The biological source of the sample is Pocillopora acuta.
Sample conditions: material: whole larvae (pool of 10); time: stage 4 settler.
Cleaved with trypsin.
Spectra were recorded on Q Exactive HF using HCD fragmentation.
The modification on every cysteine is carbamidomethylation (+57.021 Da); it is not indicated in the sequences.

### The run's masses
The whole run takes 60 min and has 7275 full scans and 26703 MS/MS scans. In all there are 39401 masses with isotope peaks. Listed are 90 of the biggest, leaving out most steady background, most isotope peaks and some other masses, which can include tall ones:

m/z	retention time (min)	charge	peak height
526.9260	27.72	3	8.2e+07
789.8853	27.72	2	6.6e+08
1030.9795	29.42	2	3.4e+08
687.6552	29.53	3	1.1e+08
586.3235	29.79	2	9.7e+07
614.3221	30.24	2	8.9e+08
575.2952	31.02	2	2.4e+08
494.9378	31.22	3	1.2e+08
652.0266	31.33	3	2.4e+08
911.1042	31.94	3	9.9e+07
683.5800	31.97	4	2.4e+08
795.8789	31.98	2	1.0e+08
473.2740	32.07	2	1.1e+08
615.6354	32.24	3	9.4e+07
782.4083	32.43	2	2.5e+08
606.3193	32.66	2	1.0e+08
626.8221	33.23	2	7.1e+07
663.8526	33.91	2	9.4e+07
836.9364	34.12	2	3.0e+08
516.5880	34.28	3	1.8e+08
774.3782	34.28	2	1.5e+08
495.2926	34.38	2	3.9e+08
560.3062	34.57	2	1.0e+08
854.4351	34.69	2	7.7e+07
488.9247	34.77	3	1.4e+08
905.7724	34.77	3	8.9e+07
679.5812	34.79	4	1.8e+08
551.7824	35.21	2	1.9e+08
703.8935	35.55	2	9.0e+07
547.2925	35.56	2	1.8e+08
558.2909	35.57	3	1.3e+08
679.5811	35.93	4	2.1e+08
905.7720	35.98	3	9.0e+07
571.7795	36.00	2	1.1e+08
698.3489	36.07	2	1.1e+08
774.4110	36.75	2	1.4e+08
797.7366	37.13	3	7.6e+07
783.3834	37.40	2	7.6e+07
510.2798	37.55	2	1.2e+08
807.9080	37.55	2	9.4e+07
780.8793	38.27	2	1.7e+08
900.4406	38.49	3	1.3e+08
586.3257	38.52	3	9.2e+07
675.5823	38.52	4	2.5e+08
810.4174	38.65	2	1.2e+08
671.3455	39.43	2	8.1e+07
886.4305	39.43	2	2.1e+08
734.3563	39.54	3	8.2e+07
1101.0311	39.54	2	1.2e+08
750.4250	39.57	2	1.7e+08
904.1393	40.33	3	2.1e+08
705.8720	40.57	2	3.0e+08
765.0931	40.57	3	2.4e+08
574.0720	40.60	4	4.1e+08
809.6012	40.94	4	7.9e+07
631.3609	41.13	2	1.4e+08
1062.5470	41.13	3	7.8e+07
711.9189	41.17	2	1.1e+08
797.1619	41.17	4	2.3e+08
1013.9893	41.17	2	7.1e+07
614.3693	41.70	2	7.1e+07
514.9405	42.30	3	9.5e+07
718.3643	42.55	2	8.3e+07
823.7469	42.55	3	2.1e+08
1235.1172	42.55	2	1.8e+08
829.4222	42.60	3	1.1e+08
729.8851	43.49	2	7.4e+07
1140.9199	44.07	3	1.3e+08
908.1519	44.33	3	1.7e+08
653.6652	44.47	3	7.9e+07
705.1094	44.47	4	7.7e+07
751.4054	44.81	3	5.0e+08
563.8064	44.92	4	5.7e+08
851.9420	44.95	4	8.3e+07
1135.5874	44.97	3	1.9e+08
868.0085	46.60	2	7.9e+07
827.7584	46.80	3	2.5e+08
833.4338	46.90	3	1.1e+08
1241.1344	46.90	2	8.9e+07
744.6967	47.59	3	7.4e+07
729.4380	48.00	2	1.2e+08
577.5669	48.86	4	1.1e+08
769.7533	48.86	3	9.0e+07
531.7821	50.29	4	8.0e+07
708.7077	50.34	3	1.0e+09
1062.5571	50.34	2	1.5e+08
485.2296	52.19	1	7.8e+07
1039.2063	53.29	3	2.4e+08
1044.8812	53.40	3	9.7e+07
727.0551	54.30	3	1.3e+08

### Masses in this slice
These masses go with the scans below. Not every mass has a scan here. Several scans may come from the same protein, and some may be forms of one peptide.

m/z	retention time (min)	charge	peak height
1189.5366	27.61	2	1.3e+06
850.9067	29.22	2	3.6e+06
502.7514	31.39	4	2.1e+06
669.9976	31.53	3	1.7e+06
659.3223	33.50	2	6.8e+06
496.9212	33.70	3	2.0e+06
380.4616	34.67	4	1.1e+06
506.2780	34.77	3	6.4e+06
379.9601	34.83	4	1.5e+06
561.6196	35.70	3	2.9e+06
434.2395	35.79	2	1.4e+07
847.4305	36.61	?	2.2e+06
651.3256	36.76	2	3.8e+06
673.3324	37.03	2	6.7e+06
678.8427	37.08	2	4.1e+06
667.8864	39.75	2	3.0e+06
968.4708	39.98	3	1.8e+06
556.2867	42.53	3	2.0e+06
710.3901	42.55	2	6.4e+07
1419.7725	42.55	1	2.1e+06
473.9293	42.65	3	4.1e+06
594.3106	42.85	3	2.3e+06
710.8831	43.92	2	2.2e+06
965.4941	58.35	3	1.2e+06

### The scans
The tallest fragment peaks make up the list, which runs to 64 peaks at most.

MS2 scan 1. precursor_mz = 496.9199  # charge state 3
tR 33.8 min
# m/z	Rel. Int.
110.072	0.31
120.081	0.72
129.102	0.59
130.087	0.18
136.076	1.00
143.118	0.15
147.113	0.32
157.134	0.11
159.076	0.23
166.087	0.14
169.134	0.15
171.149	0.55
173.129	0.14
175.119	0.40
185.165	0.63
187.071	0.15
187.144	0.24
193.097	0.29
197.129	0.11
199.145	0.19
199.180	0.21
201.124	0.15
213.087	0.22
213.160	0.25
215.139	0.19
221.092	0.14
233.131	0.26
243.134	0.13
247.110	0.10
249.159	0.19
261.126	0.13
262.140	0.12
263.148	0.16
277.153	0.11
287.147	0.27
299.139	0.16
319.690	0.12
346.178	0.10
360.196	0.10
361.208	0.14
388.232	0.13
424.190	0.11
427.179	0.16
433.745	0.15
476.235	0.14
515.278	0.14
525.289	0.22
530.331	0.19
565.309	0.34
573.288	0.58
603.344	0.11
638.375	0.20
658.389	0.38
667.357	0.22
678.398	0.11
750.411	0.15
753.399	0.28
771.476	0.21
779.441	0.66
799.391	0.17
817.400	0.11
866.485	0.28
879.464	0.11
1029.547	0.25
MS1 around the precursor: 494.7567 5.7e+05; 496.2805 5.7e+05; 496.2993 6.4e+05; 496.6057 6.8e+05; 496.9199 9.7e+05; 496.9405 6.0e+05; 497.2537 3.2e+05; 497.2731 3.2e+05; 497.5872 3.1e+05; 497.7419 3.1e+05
Marked peaks:
147.113  y(1)
262.140  y(2)
361.208  y(3)
476.235  y(4)
573.288  y(5)
287.147  y(5)++
817.400  b(8)
129.102  y(1)-H2O
130.087  y(1)-NH3
799.391  b(8)-H2O
427.179  int(PDVD)
110.072  immonium H
120.081  immonium F
Candidates, best first:
* GFGHIGFTVPDVDK (0.90)
Source protein: Lactoylglutathione lyase (pdam_00002859, A0A3M6U8N1, Pocillopora damicornis)
Likely co-fragmented peptide: VVM(ox)LYLDIHNVR (3+, m/z 496.61): y(1) 175.119, b(2) 199.145, b(3) 346.178, y(3) 388.232, y(4) 525.289, y(5) 638.375, y(6) 753.399, y(7) 866.485, y(8) 1029.547

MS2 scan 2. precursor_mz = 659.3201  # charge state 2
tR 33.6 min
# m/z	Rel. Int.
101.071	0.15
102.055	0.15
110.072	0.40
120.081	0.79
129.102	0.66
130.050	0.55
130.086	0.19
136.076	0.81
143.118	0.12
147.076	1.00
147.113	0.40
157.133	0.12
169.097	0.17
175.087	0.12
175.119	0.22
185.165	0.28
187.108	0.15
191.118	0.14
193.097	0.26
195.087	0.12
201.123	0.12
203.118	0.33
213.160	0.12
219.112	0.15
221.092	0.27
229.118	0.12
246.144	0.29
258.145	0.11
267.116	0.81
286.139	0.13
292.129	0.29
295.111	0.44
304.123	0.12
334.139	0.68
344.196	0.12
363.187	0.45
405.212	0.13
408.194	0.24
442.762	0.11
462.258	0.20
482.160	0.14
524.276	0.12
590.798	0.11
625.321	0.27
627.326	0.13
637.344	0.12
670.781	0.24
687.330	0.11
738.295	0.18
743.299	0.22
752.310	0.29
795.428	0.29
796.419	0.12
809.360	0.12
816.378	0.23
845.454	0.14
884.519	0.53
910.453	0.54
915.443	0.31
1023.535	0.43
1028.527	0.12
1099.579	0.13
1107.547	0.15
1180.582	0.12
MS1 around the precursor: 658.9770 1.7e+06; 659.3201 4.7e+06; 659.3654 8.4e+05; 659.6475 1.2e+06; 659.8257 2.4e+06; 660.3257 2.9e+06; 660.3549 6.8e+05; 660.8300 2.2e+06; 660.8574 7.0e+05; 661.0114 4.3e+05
Marked peaks:
147.113  y(1)
363.187  y(3)
462.258  y(4)
625.321  y(5)
795.428  y(7)
910.453  y(8)
1023.535  y(9)
295.111  b(2)
408.194  b(3)
129.102  y(1)-H2O
130.086  y(1)-NH3
258.145  y(2)-H2O
344.196  b(3)-CH4SO
267.116  a(2)
627.326  p-CH4SO++
286.139  int(LDG)
102.055  immonium E
120.081  immonium F
136.076  immonium Y
Candidates, best first:
* M(ox)FLDGIYVSEK (0.90)
Source protein: Large ribosomal subunit protein uL6 (pdam_00012825, A0A3M6T7Y3, Pocillopora damicornis)

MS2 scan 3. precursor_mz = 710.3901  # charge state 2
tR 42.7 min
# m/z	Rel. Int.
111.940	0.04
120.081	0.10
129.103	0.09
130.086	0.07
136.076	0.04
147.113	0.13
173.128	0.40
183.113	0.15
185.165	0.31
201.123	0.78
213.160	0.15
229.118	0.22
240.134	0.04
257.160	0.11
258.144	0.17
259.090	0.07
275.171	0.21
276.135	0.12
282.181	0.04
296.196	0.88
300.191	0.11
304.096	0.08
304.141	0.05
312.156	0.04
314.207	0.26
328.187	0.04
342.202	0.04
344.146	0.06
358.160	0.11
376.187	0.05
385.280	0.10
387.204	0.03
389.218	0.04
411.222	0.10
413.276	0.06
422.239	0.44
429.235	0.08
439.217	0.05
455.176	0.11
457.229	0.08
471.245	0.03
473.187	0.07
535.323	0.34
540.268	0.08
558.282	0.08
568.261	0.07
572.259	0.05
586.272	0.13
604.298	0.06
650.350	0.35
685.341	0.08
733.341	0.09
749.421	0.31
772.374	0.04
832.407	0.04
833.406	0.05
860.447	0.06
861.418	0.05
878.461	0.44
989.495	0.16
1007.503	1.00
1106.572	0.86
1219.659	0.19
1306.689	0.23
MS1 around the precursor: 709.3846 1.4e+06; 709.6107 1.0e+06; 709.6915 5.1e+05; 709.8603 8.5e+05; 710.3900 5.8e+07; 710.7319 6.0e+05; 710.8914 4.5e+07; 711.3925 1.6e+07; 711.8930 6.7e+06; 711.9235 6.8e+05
Marked peaks:
147.113  y(1)
275.171  y(2)
422.239  y(3)
535.323  y(4)
650.350  y(5)
749.421  y(6)
878.461  y(7)
1007.503  y(8)
1106.572  y(9)
1219.659  y(10)
1306.689  y(11)
201.123  b(2)
314.207  b(3)
413.276  b(4)
129.103  y(1)-H2O
130.086  y(1)-NH3
257.160  y(2)-H2O
258.144  y(2)-NH3
860.447  y(7)-H2O
989.495  y(8)-H2O
183.113  b(2)-H2O
296.196  b(3)-H2O
173.128  a(2)
385.280  a(4)
185.165  int(IV-CO)
213.160  int(IV)
229.118  int(VE)
259.090  int(EE)
276.135  int(FQ)
282.181  int(SIV-H2O)
300.191  int(SIV)
328.187  int(VDL)
342.202  int(IVE)
344.146  int(EVD)
358.160  int(VEE)
376.187  int(DLF)
389.218  int(LFQ)
429.235  int(SIVE)
457.229  int(VEEV)
471.245  int(IVEE)
473.187  int(EEVD)
120.081  immonium F
Candidates, best first:
* ISIVEEVDLFQK (0.99)
Source protein: Uncharacterized protein (PMEA_00019196, A0AAU9X8E0, Pocillopora meandrina)

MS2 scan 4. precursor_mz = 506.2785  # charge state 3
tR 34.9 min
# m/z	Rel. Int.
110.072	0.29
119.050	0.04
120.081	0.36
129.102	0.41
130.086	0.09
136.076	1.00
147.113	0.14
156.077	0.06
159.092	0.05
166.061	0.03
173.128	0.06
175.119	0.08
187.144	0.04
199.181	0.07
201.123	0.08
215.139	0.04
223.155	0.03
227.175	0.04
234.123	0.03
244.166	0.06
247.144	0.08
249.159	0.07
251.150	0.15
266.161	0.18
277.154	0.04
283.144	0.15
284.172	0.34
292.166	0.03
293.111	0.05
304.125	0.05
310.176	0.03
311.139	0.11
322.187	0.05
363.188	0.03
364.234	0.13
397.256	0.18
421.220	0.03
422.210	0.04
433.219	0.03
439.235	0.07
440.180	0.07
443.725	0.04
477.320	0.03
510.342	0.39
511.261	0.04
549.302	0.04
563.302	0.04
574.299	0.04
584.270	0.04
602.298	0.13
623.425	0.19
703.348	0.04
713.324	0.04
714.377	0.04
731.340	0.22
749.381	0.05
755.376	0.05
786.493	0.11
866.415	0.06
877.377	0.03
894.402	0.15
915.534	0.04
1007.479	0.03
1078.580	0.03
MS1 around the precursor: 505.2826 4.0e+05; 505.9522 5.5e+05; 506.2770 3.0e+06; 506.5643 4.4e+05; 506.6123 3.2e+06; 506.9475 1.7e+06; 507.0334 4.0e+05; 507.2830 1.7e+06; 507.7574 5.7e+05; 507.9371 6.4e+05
Marked peaks:
147.113  y(1)
284.172  y(2)
397.256  y(3)
510.342  y(4)
623.425  y(5)
786.493  y(6)
915.534  y(7)
292.166  b(2)
439.235  b(3)
602.298  b(4)
731.340  b(5)
894.402  b(6)
1007.479  b(7)
129.102  y(1)-H2O
130.086  y(1)-NH3
266.161  y(2)-H2O
421.220  b(3)-H2O
422.210  b(3)-NH3
713.324  b(5)-H2O
877.377  b(6)-NH3
574.299  a(4)
703.348  a(5)
199.181  int(IL-CO)
223.155  int(LH-CO)
227.175  int(IL)
249.159  int(YI-CO)
251.150  int(LH)
277.154  int(YI)
283.144  int(YF-CO)
293.111  int(YE)
311.139  int(YF)
364.234  int(LLH)
440.180  int(FYE)
477.320  int(ILLH)
110.072  immonium H
120.081  immonium F
136.076  immonium Y
Candidates, best first:
* KYFYEYILLHK (0.99)
Source protein: Uncharacterized protein (PMEA_00019196, A0AAU9X8E0, Pocillopora meandrina)

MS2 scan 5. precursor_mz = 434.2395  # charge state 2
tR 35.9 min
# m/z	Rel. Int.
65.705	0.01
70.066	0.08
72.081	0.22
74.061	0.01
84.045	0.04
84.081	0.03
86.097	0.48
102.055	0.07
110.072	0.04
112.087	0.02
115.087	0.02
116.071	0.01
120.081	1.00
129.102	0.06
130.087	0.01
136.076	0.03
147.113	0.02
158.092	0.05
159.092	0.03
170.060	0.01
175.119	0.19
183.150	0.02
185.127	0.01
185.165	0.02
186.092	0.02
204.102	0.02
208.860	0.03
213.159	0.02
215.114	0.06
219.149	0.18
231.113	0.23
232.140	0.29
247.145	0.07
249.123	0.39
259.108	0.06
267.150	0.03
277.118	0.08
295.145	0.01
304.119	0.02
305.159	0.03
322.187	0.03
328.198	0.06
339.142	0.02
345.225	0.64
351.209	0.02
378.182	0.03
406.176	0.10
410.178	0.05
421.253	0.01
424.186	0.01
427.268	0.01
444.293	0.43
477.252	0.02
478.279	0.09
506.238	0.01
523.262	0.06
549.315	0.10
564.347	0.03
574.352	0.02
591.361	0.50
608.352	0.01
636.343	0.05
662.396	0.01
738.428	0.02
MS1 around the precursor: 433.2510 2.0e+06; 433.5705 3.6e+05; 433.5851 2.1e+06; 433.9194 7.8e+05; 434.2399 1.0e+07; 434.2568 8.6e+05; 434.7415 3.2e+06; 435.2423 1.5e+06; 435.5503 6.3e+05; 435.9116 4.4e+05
Marked peaks:
175.119  y(1)
232.140  y(2)
345.225  y(3)
444.293  y(4)
591.361  y(5)
738.428  y(6)
277.118  b(2)
424.186  b(3)
636.343  b(5)
158.092  y(1)-NH3
215.114  y(2)-NH3
328.198  y(3)-NH3
427.268  y(4)-NH3
259.108  b(2)-H2O
406.176  b(3)-H2O
102.055  a(1)
249.123  a(2)
185.165  int(VL-CO)
213.159  int(VL)
219.149  int(FV-CO)
247.145  int(FV)
267.150  int(FF-CO)
295.145  int(FF)
72.081  immonium V
84.045  immonium E-H2O
86.097  immonium L/I
112.087  immonium R-NH3
120.081  immonium F
Candidates, best first:
* EFFVLGR (0.99)
Source protein: Uncharacterized protein (PMEA_00019196, A0AAU9X8E0, Pocillopora meandrina)

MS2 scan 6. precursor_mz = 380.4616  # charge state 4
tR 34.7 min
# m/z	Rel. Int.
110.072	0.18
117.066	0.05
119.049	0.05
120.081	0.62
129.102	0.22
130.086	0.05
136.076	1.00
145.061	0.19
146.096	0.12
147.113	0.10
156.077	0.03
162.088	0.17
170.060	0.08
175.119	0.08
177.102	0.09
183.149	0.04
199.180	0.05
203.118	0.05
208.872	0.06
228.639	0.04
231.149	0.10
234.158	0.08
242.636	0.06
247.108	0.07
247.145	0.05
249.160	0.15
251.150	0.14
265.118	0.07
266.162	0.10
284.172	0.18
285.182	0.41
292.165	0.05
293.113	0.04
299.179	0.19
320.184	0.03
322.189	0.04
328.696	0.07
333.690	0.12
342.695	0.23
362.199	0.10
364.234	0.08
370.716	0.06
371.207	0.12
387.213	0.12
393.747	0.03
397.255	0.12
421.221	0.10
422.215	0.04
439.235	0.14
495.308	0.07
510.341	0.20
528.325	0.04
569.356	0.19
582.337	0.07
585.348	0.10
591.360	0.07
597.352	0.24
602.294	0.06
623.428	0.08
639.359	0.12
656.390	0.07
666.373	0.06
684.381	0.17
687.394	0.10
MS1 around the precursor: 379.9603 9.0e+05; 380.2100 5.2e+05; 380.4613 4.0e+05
Marked peaks:
147.113  y(1)
284.172  y(2)
397.255  y(3)
510.341  y(4)
623.428  y(5)
393.747  y(6)++
292.165  b(2)
439.235  b(3)
602.294  b(4)
129.102  y(1)-H2O
130.086  y(1)-NH3
266.162  y(2)-H2O
421.221  b(3)-H2O
364.234  int(LLH)
110.072  immonium H
120.081  immonium F
136.076  immonium Y
Candidates, best first:
* KYFYEYILLHK picked at isotope +2 (0.99)
Source protein: Uncharacterized protein (PMEA_00019196, A0AAU9X8E0, Pocillopora meandrina)

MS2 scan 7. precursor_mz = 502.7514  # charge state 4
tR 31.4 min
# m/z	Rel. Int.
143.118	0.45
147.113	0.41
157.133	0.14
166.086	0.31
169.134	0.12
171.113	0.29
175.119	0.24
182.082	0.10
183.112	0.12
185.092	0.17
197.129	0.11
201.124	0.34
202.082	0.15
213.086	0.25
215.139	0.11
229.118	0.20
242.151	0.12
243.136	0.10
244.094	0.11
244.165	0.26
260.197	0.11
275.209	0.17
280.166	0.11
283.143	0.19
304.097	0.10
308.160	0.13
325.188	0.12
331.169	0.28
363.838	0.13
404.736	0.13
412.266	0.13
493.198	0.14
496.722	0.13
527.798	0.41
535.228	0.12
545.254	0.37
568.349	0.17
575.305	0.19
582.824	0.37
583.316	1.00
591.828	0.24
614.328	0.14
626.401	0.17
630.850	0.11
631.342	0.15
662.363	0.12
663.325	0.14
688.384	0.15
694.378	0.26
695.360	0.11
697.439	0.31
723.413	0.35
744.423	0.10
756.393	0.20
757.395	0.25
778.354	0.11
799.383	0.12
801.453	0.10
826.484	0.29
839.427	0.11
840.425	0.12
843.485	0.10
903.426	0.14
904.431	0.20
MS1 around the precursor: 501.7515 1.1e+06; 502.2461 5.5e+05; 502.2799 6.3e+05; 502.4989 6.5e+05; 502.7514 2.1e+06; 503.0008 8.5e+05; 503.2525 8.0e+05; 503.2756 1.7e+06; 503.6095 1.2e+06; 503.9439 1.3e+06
Marked peaks:
175.119  y(1)
535.228  y(4)
663.325  y(5)
778.354  y(6)
496.722  y(8)++
545.254  y(9)++
363.838  y(9)+++
799.383  b(8)-H2O
Candidates, best first:
* GFGHIGFTVPDVDKACER picked at isotope +3 (0.75)
Source protein: Lactoylglutathione lyase (pdam_00002859, A0A3M6U8N1, Pocillopora damicornis), if the peptide is right

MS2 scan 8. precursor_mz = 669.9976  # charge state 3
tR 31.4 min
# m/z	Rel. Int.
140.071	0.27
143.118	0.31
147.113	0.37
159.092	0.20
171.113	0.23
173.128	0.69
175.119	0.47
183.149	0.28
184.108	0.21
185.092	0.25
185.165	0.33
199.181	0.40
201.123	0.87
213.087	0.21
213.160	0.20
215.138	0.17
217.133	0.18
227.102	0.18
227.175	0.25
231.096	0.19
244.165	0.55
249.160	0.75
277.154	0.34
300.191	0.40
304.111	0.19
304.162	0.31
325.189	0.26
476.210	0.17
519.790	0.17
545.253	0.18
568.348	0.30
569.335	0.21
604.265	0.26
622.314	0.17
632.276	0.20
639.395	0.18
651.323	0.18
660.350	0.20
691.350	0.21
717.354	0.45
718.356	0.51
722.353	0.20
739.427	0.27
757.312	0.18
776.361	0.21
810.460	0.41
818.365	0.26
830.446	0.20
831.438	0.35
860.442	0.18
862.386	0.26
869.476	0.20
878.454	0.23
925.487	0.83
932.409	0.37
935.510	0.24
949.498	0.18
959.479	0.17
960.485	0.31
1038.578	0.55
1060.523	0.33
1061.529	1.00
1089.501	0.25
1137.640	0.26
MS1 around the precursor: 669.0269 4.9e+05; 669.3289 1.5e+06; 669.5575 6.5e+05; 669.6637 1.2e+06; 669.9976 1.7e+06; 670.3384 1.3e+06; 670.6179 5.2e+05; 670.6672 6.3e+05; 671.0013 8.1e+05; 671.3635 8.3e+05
Marked peaks:
175.119  y(1)
304.162  y(2)
1089.501  y(9)
545.253  y(9)++
Candidates, best first:
* GFGHIGFTVPDVDKACER picked at isotope +3 (0.35)
Source protein: Lactoylglutathione lyase (pdam_00002859, A0A3M6U8N1, Pocillopora damicornis), if the peptide is right

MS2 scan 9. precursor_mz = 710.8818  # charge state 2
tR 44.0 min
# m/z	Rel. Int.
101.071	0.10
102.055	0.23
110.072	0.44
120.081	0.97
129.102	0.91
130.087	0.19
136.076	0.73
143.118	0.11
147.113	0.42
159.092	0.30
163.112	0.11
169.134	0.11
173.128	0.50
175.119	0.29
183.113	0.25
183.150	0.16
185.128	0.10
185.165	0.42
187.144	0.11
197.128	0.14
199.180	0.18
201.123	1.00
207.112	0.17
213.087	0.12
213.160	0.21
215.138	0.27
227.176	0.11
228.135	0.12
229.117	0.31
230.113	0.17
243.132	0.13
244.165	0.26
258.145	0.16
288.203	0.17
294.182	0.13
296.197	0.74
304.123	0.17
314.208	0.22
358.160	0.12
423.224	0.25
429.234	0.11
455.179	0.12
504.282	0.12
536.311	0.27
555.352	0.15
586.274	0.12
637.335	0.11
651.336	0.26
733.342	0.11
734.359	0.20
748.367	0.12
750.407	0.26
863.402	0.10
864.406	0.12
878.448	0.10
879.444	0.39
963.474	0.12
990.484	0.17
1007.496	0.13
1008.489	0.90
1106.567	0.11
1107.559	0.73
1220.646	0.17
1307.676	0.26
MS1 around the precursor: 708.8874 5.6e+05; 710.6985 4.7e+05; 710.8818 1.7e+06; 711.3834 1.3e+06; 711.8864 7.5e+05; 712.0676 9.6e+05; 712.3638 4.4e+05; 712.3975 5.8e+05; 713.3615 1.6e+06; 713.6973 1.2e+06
Compared with scan 3, this peptide measures about 0.98 Da heavier. Shared peaks include that scan's b(2), b(3) and y(1). Moved by the same mass: that scan's y(3) to 423.224, y(4) to 536.311, y(5) to 651.336, y(6) to 750.407, y(7) to 879.444.
Marked peaks:
147.113  y(1)
423.224  y(3)
536.311  y(4)
651.336  y(5)
750.407  y(6)
879.444  y(7)
1008.489  y(8)
1107.559  y(9)
1220.646  y(10)
1307.676  y(11)
201.123  b(2)
314.208  b(3)
129.102  y(1)-H2O
130.087  y(1)-NH3
258.145  y(2)-H2O
990.484  y(8)-H2O
183.113  b(2)-H2O
296.197  b(3)-H2O
173.128  a(2)
185.165  int(IV-CO)
213.160  int(IV)
229.117  int(VE)
358.160  int(VEE)
429.234  int(SIVE)
102.055  immonium E
120.081  immonium F
Candidates, best first:
* ISIVEEVDLFQ(deam)K (0.98)
Source protein: Uncharacterized protein (PMEA_00019196, A0AAU9X8E0, Pocillopora meandrina)

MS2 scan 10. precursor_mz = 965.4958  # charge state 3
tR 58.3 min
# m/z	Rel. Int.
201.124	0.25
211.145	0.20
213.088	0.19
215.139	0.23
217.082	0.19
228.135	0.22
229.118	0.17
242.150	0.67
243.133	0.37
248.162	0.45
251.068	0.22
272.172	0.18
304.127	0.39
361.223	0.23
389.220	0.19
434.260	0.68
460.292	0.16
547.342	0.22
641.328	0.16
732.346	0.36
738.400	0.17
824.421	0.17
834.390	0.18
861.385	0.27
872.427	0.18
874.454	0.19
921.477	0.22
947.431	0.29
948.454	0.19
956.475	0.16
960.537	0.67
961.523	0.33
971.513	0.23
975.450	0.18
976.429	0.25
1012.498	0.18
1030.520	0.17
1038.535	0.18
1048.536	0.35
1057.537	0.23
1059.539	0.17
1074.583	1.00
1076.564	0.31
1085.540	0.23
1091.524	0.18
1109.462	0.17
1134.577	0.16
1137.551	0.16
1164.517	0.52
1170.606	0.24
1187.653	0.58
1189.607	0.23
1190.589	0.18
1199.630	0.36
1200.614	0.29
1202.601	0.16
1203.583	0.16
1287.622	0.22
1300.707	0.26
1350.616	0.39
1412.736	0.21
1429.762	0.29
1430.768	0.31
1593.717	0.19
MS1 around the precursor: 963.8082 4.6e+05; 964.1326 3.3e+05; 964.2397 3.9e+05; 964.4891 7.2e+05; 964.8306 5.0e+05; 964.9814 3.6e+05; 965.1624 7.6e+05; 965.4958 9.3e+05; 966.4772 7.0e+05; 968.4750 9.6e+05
Marked peaks:
248.162  y(2)
434.260  y(4)
547.342  y(5)
960.537  y(9)
1074.583  y(10)
1187.653  y(11)
1429.762  y(13)
242.150  b(3)
389.220  b(4)
732.346  b(7)
1164.517  b(11)
1350.616  b(12)
1057.537  y(10)-NH3
1412.736  y(13)-NH3
361.223  a(4)
1430.768  y(13) isotope
Candidates, best first:
* GIAFVEDPDGYWIEILNGENLLSVTK picked at isotope +2 (0.90)
Source protein: Lactoylglutathione lyase (pdam_00002859, A0A3M6U8N1, Pocillopora damicornis)

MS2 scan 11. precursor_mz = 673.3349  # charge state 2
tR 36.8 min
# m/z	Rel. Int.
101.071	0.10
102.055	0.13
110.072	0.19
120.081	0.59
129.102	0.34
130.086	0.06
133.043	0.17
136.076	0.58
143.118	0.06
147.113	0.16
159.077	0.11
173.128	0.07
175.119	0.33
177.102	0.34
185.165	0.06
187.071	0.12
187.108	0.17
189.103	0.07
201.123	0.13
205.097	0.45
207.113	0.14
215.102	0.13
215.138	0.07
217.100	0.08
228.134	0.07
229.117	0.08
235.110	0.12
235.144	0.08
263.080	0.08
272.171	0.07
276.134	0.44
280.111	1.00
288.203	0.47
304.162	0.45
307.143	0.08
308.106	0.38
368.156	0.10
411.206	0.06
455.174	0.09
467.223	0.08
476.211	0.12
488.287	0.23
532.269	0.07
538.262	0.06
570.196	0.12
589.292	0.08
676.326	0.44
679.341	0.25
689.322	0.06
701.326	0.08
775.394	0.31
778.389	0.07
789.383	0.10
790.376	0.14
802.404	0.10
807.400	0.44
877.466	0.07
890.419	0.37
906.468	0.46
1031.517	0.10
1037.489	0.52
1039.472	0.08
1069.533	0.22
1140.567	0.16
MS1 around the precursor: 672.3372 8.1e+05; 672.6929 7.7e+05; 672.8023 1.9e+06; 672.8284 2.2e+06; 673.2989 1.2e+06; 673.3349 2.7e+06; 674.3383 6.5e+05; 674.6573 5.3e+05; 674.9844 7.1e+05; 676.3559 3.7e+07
Marked peaks:
147.113  y(1)
215.138  b(2)
476.211  b(4)
307.143  b(5)++
129.102  y(1)-H2O
130.086  y(1)-NH3
102.055  immonium E
110.072  immonium H
133.043  immonium C(cam)
Candidates, best first:
* TICTHVENMIK (0.35)
Source protein: Large ribosomal subunit protein uL6 (pdam_00012825, A0A3M6T7Y3, Pocillopora damicornis), if the peptide is right

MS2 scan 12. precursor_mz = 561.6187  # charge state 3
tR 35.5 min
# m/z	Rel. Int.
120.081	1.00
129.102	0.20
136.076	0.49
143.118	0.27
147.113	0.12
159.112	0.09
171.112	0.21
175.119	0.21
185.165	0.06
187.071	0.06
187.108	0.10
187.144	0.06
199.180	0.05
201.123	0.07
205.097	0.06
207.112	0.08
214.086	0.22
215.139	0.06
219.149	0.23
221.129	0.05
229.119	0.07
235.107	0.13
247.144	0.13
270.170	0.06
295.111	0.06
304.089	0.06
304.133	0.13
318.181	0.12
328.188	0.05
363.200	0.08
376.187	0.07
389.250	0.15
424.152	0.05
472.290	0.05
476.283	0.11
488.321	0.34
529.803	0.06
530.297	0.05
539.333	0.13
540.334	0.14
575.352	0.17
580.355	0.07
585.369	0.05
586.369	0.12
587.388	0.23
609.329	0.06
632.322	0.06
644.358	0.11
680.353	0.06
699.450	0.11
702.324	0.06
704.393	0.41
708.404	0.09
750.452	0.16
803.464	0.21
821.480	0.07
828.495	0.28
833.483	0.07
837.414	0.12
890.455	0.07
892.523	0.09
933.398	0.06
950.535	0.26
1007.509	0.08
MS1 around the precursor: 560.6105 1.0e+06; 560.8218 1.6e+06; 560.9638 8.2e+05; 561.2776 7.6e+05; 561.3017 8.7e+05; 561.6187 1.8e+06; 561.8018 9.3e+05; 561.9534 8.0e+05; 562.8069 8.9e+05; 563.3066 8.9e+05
Marked peaks:
175.119  y(1)
389.250  y(3)
488.321  y(4)
587.388  y(5)
750.452  y(6)
821.480  y(7)
892.523  y(8)
933.398  b(9)
136.076  immonium Y
Candidates, best first:
* TDQIM(ox)ADAAYVVLTR (0.99)
Source protein: Hydroxysteroid dehydrogenase-like protein 2 (PMEA_00029647, A0AAU9XUB0, Pocillopora meandrina)
Likely co-fragmented peptide: AVFVEVLTSR (2+, m/z 560.82): b(2) 171.112, b(3) 318.181, y(3) 363.200, y(4) 476.283, y(5) 575.352, y(6) 704.393, y(7) 803.464, y(8) 950.535

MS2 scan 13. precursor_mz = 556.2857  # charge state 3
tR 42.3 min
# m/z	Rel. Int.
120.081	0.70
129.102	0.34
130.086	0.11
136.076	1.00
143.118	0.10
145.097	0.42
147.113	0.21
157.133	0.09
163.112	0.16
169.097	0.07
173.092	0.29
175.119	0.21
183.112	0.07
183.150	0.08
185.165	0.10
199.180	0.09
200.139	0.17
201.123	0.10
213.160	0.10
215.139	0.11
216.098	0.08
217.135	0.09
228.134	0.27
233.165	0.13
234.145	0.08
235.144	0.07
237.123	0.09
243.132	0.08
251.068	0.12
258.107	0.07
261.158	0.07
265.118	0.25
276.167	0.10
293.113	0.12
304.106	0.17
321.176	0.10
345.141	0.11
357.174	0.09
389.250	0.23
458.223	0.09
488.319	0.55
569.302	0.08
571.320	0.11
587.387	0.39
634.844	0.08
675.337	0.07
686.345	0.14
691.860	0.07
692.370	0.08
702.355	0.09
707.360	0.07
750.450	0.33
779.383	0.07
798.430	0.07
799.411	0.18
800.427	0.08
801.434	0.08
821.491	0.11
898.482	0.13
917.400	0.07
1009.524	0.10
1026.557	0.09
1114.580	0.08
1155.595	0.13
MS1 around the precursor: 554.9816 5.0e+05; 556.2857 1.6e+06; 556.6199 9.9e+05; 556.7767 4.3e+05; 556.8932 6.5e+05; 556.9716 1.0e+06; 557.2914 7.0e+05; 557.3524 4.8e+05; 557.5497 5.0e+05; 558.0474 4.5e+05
Compared with scan 12, the neutral mass is about 16.00 Da lighter. Recurring here: that scan's y(1), y(3), y(4), y(5), y(6) and y(7). Shifted by that mass: that scan's b(9) to 917.400.
Marked peaks:
175.119  y(1)
276.167  y(2)
389.250  y(3)
488.319  y(4)
587.387  y(5)
750.450  y(6)
821.491  y(7)
345.141  b(3)
458.223  b(4)
917.400  b(9)
258.107  int(ADA)
357.174  int(DQI)
136.076  immonium Y
Candidates, best first:
* TDQIMADAAYVVLTR (0.99)
Source protein: Hydroxysteroid dehydrogenase-like protein 2 (PMEA_00029647, A0AAU9XUB0, Pocillopora meandrina)

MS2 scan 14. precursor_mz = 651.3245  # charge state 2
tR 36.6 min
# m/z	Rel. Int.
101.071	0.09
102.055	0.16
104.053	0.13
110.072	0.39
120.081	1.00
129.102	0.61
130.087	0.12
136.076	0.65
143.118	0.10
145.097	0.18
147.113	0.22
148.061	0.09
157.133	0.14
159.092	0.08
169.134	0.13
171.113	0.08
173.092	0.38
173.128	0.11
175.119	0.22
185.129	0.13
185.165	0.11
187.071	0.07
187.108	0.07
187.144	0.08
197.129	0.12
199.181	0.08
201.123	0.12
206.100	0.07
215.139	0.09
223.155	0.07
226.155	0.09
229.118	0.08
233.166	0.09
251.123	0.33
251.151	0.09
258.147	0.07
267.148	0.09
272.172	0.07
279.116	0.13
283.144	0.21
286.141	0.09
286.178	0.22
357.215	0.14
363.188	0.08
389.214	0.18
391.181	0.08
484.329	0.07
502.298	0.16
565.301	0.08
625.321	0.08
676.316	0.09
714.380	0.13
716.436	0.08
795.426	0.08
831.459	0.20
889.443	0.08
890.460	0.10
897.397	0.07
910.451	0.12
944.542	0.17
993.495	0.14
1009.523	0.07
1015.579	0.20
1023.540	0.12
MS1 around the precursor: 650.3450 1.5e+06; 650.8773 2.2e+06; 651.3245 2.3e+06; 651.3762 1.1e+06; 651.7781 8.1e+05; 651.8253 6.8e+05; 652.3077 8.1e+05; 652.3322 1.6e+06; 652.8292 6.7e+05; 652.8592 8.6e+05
Against scan 2, the neutral mass is about 15.99 Da lighter. Recurring here: that scan's y(1), y(3), y(5), y(7), y(8) and y(9). Shifted by that mass: that scan's b(2) to 279.116.
Marked peaks:
147.113  y(1)
363.188  y(3)
625.321  y(5)
795.426  y(7)
910.451  y(8)
1023.540  y(9)
279.116  b(2)
129.102  y(1)-H2O
130.087  y(1)-NH3
258.147  y(2)-H2O
389.214  y(7)-H2O++
251.123  a(2)
286.141  int(LDG)
102.055  immonium E
104.053  immonium M
120.081  immonium F
136.076  immonium Y
Candidates, best first:
* MFLDGIYVSEK (0.99)
Source protein: Large ribosomal subunit protein uL6 (pdam_00012825, A0A3M6T7Y3, Pocillopora damicornis)

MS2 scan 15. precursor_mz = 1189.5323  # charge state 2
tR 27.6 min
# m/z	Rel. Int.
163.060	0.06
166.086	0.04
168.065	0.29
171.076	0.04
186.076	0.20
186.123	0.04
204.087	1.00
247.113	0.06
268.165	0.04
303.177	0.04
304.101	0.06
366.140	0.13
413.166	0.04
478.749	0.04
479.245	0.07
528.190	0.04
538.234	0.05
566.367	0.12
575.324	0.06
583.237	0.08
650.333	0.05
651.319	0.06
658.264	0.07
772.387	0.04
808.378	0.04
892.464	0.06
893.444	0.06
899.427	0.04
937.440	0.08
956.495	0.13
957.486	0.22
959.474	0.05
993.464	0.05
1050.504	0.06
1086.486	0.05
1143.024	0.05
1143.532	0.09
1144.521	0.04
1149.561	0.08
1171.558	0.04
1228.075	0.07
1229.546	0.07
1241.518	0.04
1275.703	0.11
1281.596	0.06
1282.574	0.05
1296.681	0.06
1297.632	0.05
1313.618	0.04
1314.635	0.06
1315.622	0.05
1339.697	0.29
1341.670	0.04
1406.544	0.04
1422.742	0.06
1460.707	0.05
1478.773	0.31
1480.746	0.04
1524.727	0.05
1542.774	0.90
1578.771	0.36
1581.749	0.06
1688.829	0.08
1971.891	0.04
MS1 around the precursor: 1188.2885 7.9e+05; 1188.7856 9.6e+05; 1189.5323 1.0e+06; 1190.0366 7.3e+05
Marked peaks:
247.113  b(2)
538.234  b(4)
651.319  b(5)
893.444  b(7)
168.065  HexNAc-2H2O
186.076  HexNAc-H2O
204.087  HexNAc
366.140  HexHexNAc
528.190  Hex2HexNAc
1339.697  Y0
1542.774  Y1
1688.829  Y1+Fuc
Candidates, best first:
* VM(ox)YQIELSVN(HexNAc2Hex3Fuc1)K (0.90)
Source protein: Uncharacterized protein (PMEA_00019196, A0AAU9X8E0, Pocillopora meandrina)

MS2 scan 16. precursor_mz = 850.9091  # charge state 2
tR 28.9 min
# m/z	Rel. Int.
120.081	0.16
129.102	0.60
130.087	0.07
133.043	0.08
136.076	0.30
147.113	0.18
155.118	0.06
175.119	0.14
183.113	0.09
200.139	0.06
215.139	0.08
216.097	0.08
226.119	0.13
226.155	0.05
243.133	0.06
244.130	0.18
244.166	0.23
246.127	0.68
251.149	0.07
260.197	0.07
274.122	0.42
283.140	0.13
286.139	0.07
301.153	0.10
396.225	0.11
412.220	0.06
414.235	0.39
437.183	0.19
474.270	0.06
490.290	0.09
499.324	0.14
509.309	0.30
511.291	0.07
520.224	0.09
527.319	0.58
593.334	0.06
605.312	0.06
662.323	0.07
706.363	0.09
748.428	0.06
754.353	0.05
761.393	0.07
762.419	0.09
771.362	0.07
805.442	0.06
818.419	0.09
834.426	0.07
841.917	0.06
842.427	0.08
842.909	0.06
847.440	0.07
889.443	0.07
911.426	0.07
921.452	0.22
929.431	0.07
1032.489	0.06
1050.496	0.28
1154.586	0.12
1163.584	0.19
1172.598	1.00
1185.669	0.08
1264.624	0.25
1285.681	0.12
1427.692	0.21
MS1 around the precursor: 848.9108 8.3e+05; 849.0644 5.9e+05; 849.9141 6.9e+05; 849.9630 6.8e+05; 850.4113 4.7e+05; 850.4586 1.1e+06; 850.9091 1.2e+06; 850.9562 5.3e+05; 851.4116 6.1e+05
Marked peaks:
147.113  y(1)
260.197  y(2)
490.290  y(4)
605.312  y(5)
706.363  y(6)
834.426  y(7)
921.452  y(8)
1050.496  y(9)
1163.584  y(10)
1264.624  y(11)
1427.692  y(12)
274.122  b(2)
437.183  b(3)
129.102  y(1)-H2O
130.087  y(1)-NH3
1032.489  y(9)-H2O
520.224  b(4)-H2O
133.043  a(1)
246.127  a(2)
136.076  immonium Y
Candidates, best first:
* CLYTLESQTDTEIK (0.99)
Source protein: Uncharacterized protein (pdam_00018600, A0A3M6UMB9, Pocillopora damicornis)

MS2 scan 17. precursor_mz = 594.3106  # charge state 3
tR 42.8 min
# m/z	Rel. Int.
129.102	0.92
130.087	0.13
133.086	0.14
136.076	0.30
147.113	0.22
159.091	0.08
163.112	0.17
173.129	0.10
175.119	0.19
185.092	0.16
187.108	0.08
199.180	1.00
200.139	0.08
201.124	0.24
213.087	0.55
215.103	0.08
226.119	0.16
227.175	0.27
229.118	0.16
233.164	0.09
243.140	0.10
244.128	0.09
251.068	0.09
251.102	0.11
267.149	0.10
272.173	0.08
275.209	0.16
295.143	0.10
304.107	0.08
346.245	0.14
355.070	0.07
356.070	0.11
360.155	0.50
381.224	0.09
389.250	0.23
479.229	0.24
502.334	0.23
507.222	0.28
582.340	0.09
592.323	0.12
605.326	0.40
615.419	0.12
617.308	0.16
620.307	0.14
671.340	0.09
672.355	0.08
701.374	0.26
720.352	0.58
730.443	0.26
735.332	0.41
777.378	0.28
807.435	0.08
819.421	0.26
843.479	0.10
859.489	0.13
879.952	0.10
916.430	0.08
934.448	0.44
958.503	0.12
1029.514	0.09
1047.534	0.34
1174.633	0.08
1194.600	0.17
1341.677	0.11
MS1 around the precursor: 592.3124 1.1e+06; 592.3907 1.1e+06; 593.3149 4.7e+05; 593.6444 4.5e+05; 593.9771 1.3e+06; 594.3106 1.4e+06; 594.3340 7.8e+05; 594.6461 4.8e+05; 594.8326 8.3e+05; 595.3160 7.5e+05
Marked peaks:
147.113  y(1)
275.209  y(2)
346.245  y(3)
605.326  y(6)
720.352  y(7)
819.421  y(8)
934.448  y(9)
1047.534  y(10)
1194.600  y(11)
1341.677  y(12)
671.340  y(12)++
777.378  y(14)++
227.175  b(2)
129.102  y(1)-H2O
130.087  y(1)-NH3
916.430  y(9)-H2O
1029.514  y(10)-H2O
199.180  a(2)
360.155  int(PDF)
507.222  int(PDFF)
620.307  int(PDFFL)
735.332  int(PDFFLD)
Candidates, best first:
* LLPDFFLDVDGSDAKK picked at isotope +1 (0.99)
Source protein: Hydroxysteroid dehydrogenase-like protein 2 (PMEA_00029647, A0AAU9XUB0, Pocillopora meandrina)

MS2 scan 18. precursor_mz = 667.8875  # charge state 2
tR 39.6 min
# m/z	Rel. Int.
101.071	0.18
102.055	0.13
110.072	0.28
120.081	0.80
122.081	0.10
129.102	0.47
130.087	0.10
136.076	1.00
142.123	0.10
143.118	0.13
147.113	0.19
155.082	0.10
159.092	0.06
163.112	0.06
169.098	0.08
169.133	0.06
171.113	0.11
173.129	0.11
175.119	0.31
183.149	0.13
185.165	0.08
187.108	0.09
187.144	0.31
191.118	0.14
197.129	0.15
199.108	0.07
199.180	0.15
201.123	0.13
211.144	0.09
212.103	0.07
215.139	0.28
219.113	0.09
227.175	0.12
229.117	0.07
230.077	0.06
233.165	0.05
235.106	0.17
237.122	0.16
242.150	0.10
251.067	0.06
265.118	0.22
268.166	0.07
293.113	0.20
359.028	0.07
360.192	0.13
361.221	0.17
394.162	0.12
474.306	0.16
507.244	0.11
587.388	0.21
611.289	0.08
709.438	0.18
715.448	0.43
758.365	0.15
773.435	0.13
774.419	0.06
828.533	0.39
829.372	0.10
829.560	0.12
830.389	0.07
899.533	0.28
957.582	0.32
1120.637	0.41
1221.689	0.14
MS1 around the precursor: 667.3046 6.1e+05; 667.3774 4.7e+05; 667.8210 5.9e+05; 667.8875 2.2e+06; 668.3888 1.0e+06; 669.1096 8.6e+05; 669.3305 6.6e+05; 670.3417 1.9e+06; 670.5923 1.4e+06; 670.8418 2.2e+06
Marked peaks:
175.119  y(1)
361.221  y(3)
474.306  y(4)
587.388  y(5)
715.448  y(6)
828.533  y(7)
957.582  y(8)
1120.637  y(9)
1221.689  y(10)
215.139  b(2)
507.244  b(4)
197.129  b(2)-H2O
360.192  b(3)-H2O
187.144  a(2)
169.098  int(SV-H2O)
173.129  int(LS-CO)
187.108  int(SV)
199.180  int(LL-CO)
201.123  int(LS)
227.175  int(LL)
237.122  int(TY-CO)
242.150  int(IQ)
265.118  int(TY)
293.113  int(YE)
394.162  int(TYE)
101.071  immonium Q
102.055  immonium E
136.076  immonium Y
Candidates, best first:
* ITYEIQLLSVR (0.99)
Source protein: peptidylprolyl isomerase (pdam_00014068, A0A3M6UPB8, Pocillopora damicornis)

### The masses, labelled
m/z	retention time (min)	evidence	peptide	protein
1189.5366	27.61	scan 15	VM(ox)YQIELSVN(HexNAc2Hex3Fuc1)K	Uncharacterized protein (A0AAU9X8E0)
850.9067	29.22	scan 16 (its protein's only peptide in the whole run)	CLYTLESQTDTEIK	Uncharacterized protein (A0A3M6UMB9) (rests on one peptide)
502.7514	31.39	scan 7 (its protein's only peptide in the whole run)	GFGHIGFTVPDVDKACER picked at isotope +3 (uncertain)	Lactoylglutathione lyase (A0A3M6U8N1), if the peptide is right (rests on one peptide)
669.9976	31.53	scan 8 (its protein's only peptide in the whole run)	GFGHIGFTVPDVDKACER picked at isotope +3 (only a guess)	Lactoylglutathione lyase (A0A3M6U8N1), if the peptide is right (rests on one peptide)
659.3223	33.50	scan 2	M(ox)FLDGIYVSEK	Large ribosomal subunit protein uL6 (A0A3M6T7Y3)
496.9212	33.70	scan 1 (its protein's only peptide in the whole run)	GFGHIGFTVPDVDK	Lactoylglutathione lyase (A0A3M6U8N1) (rests on one peptide)
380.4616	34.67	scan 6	KYFYEYILLHK picked at isotope +2	Uncharacterized protein (A0AAU9X8E0)
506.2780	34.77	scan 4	KYFYEYILLHK	Uncharacterized protein (A0AAU9X8E0)
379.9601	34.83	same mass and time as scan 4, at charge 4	KYFYEYILLHK	Uncharacterized protein (A0AAU9X8E0)
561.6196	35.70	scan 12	TDQIM(ox)ADAAYVVLTR	Hydroxysteroid dehydrogenase-like protein 2 (A0AAU9XUB0)
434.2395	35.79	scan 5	EFFVLGR	Uncharacterized protein (A0AAU9X8E0)
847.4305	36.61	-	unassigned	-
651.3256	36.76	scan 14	MFLDGIYVSEK	Large ribosomal subunit protein uL6 (A0A3M6T7Y3)
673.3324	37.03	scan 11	TICTHVENMIK (only a guess)	Large ribosomal subunit protein uL6 (A0A3M6T7Y3), if the peptide is right
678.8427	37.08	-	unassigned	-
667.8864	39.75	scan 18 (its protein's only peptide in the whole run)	ITYEIQLLSVR	peptidylprolyl isomerase (A0A3M6UPB8) (rests on one peptide)
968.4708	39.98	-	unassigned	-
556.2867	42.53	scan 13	TDQIMADAAYVVLTR	Hydroxysteroid dehydrogenase-like protein 2 (A0AAU9XUB0)
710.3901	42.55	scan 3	ISIVEEVDLFQK	Uncharacterized protein (A0AAU9X8E0)
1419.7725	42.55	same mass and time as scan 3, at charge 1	ISIVEEVDLFQK	Uncharacterized protein (A0AAU9X8E0)
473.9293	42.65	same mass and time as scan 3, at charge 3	ISIVEEVDLFQK	Uncharacterized protein (A0AAU9X8E0)
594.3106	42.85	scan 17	LLPDFFLDVDGSDAKK picked at isotope +1	Hydroxysteroid dehydrogenase-like protein 2 (A0AAU9XUB0)
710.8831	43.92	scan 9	ISIVEEVDLFQ(deam)K	Uncharacterized protein (A0AAU9X8E0)
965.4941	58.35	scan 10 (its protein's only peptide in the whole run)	GIAFVEDPDGYWIEILNGENLLSVTK picked at isotope +2	Lactoylglutathione lyase (A0A3M6U8N1) (rests on one peptide)

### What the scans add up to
- Scans 1 and 10: 2 peptides of Lactoylglutathione lyase (pdam_00002859, A0A3M6U8N1, Pocillopora damicornis). These scans cover residues 116-129 and 152-177 of its 181 residues. Scans 7 and 8 may belong here too.
- Scans 3, 4, 5, 6, 9 and 15: 4 peptides of Uncharacterized protein (PMEA_00019196, A0AAU9X8E0, Pocillopora meandrina). These scans cover residues 40-46, 56-67, 70-80 and 83-93 of its 194 residues.
- Scans 12, 13 and 17: 2 peptides of Hydroxysteroid dehydrogenase-like protein 2 (PMEA_00029647, A0AAU9XUB0, Pocillopora meandrina). These scans cover residues 598-612 and 648-663 of its 847 residues.